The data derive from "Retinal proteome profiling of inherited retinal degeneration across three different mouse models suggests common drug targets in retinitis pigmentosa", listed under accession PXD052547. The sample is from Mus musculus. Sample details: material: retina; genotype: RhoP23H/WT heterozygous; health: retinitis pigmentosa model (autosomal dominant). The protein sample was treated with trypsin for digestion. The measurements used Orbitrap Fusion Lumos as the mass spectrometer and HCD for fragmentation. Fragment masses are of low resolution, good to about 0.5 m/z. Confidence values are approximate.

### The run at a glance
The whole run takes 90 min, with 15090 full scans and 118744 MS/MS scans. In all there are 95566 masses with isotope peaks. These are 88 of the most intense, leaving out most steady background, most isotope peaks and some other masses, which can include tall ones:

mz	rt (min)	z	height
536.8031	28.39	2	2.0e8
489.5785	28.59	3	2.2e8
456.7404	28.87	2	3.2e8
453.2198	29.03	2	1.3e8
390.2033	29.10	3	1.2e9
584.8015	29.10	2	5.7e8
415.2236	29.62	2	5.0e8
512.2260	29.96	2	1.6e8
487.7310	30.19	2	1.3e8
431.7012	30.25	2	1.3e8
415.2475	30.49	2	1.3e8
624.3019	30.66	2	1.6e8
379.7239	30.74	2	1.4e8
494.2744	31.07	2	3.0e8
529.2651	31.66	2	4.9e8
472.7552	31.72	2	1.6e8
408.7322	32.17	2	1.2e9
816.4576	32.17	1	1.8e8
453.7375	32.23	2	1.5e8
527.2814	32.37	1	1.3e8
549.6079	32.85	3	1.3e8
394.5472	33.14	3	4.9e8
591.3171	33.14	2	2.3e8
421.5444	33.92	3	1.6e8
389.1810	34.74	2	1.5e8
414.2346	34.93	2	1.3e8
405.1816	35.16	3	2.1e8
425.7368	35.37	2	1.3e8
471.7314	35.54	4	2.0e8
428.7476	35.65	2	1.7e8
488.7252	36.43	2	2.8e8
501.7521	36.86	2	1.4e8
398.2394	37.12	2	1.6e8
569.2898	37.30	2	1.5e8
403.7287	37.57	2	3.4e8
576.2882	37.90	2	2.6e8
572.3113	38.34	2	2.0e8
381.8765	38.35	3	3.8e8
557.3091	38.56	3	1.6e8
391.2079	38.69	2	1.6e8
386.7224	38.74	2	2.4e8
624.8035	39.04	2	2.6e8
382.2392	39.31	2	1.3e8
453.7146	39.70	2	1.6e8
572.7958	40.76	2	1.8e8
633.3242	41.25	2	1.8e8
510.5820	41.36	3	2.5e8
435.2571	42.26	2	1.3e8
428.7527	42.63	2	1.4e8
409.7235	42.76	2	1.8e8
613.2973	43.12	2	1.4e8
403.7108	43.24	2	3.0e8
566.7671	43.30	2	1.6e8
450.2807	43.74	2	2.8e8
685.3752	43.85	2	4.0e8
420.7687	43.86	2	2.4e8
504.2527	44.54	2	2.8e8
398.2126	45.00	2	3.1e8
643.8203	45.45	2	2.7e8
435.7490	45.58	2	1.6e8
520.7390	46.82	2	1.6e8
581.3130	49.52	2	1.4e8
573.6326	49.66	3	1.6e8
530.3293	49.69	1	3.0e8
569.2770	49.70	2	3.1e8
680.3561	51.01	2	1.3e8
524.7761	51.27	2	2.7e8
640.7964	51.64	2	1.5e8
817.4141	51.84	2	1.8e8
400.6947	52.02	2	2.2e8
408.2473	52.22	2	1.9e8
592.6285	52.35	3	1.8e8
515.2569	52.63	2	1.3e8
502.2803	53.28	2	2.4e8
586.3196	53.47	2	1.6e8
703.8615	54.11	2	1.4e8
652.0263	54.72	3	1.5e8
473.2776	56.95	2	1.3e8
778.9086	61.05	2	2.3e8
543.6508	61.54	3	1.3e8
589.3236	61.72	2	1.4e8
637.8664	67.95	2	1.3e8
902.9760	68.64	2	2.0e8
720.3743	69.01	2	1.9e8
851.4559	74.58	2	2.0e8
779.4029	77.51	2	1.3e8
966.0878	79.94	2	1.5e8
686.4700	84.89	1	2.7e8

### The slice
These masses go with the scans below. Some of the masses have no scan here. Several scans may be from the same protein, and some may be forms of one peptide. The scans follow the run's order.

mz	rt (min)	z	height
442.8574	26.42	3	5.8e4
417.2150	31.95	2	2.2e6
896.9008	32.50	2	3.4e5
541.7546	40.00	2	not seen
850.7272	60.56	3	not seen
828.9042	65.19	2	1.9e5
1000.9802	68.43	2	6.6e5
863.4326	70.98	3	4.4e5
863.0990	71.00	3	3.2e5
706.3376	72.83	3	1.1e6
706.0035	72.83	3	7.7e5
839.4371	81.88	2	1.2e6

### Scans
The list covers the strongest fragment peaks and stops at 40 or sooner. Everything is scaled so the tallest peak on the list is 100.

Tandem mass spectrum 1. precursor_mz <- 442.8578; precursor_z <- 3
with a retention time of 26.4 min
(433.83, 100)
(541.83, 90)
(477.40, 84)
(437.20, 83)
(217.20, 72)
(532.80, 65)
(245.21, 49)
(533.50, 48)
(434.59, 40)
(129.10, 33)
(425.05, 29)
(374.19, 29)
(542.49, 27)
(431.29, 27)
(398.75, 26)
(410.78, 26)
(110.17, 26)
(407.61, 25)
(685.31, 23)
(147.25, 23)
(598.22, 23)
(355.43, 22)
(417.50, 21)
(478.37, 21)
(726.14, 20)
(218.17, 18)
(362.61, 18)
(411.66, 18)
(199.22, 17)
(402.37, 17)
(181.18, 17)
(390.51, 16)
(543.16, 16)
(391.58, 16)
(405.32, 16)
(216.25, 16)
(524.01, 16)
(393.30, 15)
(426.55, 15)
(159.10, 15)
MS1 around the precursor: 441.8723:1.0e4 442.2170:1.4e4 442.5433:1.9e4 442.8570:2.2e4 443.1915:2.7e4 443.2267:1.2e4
Explained peaks: 110.17 is immonium H, 129.10 is y1-H2O, 147.25 is y1, 217.20 is a2, 245.21 is b2, 355.43 is y3, 374.19 is b3, 390.51 is y7++, 433.83 is y8++, 437.20 is precursor-H2O+++, 477.40 is y9++, 541.83 is y10++
Sequence: DEESSDATHHAK - 99%
Source protein: Nipped-B-like protein (Nipbl, Q6KCD5)

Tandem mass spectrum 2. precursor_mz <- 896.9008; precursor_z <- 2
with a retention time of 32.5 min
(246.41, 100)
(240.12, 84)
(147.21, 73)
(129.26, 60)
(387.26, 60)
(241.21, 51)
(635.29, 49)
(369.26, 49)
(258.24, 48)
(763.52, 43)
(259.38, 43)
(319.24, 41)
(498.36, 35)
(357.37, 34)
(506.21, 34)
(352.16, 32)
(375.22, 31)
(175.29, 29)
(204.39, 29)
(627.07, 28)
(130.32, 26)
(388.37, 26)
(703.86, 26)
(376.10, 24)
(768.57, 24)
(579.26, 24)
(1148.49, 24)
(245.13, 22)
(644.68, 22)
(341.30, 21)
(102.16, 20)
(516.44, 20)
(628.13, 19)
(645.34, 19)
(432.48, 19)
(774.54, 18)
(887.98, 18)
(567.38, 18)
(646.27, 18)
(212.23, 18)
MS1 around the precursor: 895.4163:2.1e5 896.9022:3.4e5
Explained peaks: 102.16 is a1, 129.26 is y1-H2O, 147.21 is y1, 240.12 is b2-H2O, 246.41 is y2, 258.24 is b2, 369.26 is b3-H2O, 375.22 is y3, 387.26 is b3, 498.36 is b4-H2O, 506.21 is y4, 516.44 is b4, 635.29 is y5, 644.68 is b10++, 645.34 is b5, 703.86 is y11++, 763.52 is y6, 768.57 is y12++, 774.54 is b6 or b12++, 887.98 is precursor-H2O++, 1148.49 is y9
Sequence: EQEEEEQKQEMEVK - 99%
Source protein: Pinin (Pnn, O35691)

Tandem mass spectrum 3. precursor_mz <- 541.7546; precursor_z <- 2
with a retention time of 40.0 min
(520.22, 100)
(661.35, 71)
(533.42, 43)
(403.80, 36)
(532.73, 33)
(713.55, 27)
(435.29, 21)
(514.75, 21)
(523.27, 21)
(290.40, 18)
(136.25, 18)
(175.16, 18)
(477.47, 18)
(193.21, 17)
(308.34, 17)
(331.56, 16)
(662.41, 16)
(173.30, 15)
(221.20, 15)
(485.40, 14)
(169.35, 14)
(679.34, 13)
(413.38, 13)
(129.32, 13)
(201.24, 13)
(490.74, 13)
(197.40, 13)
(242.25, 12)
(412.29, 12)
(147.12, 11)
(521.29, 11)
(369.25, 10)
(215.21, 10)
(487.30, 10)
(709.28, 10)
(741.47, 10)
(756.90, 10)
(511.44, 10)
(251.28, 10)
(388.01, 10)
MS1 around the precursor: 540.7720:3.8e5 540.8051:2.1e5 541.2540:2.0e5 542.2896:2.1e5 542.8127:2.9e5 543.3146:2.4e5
Explained peaks: no assignments
Sequence: unidentified

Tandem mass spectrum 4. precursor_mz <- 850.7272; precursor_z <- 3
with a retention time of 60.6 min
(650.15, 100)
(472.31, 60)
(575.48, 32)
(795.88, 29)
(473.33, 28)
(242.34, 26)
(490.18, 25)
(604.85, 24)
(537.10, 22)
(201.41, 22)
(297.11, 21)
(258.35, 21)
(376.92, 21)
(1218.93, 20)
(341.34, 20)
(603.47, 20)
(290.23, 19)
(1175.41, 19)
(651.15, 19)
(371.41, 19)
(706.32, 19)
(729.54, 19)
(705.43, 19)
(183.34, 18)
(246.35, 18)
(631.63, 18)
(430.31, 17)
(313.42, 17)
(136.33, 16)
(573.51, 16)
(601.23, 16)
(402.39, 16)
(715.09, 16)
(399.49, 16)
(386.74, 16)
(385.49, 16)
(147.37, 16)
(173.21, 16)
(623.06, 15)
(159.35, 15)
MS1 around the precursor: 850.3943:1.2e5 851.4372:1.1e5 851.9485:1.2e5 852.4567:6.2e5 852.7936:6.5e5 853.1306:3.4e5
Explained peaks: 136.33 is immonium Y, 147.37 is y1, 159.35 is immonium W, 173.21 is a2, 183.34 is b2-H2O, 201.41 is b2, 472.31 is b4-H2O, 490.18 is b4, 537.10 is y9++, 575.48 is a5, 601.23 is y10++ or y15-H2O+++, 603.47 is b5, 650.15 is y11++, 705.43 is y12-H2O++, 795.88 is y13++, 1175.41 is y19++, 1218.93 is y20++
Sequence: LSEC(cam)LQEVYEPEWPGRDEANK isolated at M+1 - 25%
Source protein: Myc box-dependent-interacting protein 1 (Bin1, O08539), if the peptide is right

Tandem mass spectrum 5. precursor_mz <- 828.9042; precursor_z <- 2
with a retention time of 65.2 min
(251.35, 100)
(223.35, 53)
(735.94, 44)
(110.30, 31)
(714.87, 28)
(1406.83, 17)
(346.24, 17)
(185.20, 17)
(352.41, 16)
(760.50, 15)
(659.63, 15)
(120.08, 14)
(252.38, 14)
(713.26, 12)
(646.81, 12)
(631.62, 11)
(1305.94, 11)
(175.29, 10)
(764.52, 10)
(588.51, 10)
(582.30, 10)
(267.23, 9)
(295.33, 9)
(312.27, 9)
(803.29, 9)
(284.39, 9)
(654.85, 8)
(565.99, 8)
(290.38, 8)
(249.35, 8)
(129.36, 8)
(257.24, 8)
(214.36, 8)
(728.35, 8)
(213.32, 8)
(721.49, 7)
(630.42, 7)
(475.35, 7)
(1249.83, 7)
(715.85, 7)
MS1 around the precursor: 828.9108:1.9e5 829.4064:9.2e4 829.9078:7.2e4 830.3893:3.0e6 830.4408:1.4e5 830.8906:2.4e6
Explained peaks: 175.29 is y1, 223.35 is a2, 251.35 is b2, 346.24 is y3, 352.41 is b3, 475.35 is y4, 588.51 is y5, 659.63 is y6, 713.26 is b6, 760.50 is y7, 1305.94 is y12, 1406.83 is y13
Sequence: HLTMDDLATALEGNR - 99%
Source protein: Branched-chain-amino-acid aminotransferase, cytosolic (Bcat1, P24288)

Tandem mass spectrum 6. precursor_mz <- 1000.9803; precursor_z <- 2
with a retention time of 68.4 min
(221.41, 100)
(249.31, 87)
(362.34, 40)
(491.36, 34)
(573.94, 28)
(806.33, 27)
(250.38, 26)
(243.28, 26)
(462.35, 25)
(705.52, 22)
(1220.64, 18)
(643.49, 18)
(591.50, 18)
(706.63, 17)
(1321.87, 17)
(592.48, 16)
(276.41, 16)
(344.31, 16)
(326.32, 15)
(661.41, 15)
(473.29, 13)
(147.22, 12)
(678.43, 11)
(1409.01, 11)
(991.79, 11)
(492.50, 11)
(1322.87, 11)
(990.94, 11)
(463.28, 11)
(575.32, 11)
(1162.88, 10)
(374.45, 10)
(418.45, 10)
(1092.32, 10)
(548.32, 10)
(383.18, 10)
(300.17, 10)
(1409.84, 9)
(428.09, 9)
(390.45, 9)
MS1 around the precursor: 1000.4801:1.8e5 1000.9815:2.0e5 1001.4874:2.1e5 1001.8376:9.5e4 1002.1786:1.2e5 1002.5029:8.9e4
Explained peaks: no assignments
Sequence: no peptide assigned

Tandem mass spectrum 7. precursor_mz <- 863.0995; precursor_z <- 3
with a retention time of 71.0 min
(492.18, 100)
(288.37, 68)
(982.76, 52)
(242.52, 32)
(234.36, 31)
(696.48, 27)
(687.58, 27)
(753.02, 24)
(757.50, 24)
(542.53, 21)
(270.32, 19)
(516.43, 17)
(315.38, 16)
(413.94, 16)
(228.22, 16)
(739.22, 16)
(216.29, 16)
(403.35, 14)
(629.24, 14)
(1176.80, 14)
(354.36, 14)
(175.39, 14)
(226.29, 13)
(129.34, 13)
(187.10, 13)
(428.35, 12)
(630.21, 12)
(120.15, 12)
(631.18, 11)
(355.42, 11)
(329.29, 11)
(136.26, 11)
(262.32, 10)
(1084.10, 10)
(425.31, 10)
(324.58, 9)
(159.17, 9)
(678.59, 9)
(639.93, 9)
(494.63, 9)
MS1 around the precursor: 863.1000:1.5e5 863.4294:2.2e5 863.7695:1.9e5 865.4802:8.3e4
Explained peaks: 120.15 is immonium F, 136.26 is immonium Y, 175.39 is y1, 234.36 is a2, 262.32 is b2, 270.32 is y2-H2O or b4++, 288.37 is y2, 315.38 is y5++, 403.35 is y3, 425.31 is b3, 492.18 is y8++, 516.43 is y4, 542.53 is y9++, 687.58 is b11-H2O++, 696.48 is b11++, 753.02 is b12++, 757.50 is y6, 982.76 is y8, 1176.80 is b9
Sequence: NFYNEHEEITNLTPQQLIDLR - 99%
Source protein: ATP-dependent RNA helicase DDX42 (Ddx42, Q810A7)

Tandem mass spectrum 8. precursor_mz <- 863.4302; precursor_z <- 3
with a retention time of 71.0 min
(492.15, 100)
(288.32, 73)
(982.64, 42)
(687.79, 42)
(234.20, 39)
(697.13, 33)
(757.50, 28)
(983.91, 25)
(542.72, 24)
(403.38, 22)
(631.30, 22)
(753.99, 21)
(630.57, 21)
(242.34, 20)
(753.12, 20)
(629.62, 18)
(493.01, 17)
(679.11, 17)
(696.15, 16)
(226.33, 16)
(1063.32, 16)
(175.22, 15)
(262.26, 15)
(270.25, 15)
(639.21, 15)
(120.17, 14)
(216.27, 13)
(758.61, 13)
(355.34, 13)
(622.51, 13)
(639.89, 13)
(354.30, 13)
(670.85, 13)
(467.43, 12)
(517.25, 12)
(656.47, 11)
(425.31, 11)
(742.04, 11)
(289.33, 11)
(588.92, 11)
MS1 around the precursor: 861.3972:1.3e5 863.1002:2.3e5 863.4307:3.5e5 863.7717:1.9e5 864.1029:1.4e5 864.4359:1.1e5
Explained peaks: 120.17 is immonium F, 175.22 is y1, 234.20 is a2, 262.26 is b2, 270.25 is y2-H2O or b4++, 288.32 is y2, 403.38 is y3, 425.31 is b3, 492.15 is y8++, 588.92 is b9++, 629.62 is y5, 630.57 is b10-H2O++, 687.79 is b11-H2O++ or b11-NH3++, 753.12 is b12++, 753.99 is y13-H2O++, 757.50 is y6, 758.61 is y6 iso1, 982.64 is y8
Sequence: NFYNEHEEITNLTPQQLIDLR isolated at M+1 - 55% / NFYNEHEEITN(deam)LTPQQLIDLR - 15% / NFYNEHEEITNLTPQ(deam)QLIDLR - 5%
Source protein: ATP-dependent RNA helicase DDX42 (Ddx42, Q810A7), if the peptide is right

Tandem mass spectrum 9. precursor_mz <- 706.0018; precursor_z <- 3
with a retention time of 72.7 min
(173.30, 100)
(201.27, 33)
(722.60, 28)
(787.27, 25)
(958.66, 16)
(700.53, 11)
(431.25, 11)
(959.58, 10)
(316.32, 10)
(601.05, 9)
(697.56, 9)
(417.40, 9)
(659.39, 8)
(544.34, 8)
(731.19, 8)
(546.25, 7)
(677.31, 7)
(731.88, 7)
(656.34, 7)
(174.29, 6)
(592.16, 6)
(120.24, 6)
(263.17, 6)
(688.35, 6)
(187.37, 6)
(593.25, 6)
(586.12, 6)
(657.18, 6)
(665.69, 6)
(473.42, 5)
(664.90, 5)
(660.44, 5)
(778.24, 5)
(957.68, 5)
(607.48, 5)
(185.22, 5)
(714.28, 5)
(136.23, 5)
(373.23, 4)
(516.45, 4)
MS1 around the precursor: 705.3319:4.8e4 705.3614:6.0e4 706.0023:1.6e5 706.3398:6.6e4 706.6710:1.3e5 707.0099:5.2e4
Explained peaks: 136.23 is immonium Y, 173.30 is a2, 201.27 is b2, 316.32 is b3, 417.40 is y3, 431.25 is b4, 546.25 is y4, 601.05 is y9++, 659.39 is y5, 664.90 is y10++, 722.60 is y11++, 787.27 is y12++ or y6, 958.66 is y15++
Sequence: SIDDLEDQLYHQLEQNR - 99%
Source protein: Tropomyosin 1, alpha (Tpm1, E9Q452)

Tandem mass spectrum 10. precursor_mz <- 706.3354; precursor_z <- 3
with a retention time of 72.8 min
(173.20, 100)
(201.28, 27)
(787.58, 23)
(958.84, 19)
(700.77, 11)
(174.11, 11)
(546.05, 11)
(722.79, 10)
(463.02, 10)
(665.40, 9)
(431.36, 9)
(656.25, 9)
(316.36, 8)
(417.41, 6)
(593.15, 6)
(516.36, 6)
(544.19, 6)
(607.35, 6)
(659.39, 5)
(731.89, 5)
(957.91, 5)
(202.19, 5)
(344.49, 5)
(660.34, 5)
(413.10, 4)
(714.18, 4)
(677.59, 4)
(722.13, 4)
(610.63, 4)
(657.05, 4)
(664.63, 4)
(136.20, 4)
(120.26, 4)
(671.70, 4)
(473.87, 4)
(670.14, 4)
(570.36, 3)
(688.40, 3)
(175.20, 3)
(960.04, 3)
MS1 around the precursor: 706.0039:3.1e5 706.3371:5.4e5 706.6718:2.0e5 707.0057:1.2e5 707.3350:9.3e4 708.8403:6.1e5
Explained peaks: 136.20 is immonium Y, 173.20 is a2, 201.28 is b2, 316.36 is b3, 417.41 is y3, 431.36 is b4, 463.02 is y7++, 659.39 is y5, 722.79 is y11++, 787.58 is y6, 958.84 is y15++
Sequence: SIDDLEDQLYHQLEQNR isolated at M+1 - 70% / SIDDLEDQ(deam)LYHQLEQNR - 10% / SIDDLEDQLYHQ(deam)LEQNR - 5%
Source protein: Tropomyosin 1, alpha (Tpm1, E9Q452)

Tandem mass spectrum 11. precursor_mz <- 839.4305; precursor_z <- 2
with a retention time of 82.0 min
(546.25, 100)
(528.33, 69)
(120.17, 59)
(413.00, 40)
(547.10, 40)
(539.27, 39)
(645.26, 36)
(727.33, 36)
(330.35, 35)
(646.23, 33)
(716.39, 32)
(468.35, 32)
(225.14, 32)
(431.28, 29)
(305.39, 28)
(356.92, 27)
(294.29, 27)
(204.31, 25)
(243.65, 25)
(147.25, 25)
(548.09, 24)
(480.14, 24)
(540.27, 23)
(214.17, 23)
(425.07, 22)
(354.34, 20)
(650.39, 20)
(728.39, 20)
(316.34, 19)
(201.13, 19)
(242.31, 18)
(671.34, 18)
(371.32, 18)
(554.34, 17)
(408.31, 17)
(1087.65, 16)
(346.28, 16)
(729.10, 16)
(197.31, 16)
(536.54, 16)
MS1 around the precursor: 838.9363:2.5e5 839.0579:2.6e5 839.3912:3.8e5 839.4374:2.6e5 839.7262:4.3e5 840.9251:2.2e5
Explained peaks: no assignments
Sequence: no confident match

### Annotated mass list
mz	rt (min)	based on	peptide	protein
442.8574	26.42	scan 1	DEESSDATHHAK	Nipbl
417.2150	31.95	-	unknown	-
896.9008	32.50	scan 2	EQEEEEQKQEMEVK	Pnn
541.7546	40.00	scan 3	unknown	-
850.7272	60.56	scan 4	LSEC(cam)LQEVYEPEWPGRDEANK isolated at M+1 (only a guess)	Bin1, if the peptide is right
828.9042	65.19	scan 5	HLTMDDLATALEGNR	Bcat1
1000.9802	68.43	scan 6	unknown	-
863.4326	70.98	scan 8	NFYNEHEEITNLTPQQLIDLR isolated at M+1 (uncertain)	Ddx42, if the peptide is right
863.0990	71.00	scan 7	NFYNEHEEITNLTPQQLIDLR	Ddx42
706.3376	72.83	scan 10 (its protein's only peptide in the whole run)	SIDDLEDQLYHQLEQNR isolated at M+1 (modification uncertain)	Tpm1 (rests on one peptide)
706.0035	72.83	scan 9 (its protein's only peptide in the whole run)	SIDDLEDQLYHQLEQNR	Tpm1 (rests on one peptide)
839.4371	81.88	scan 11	unknown	-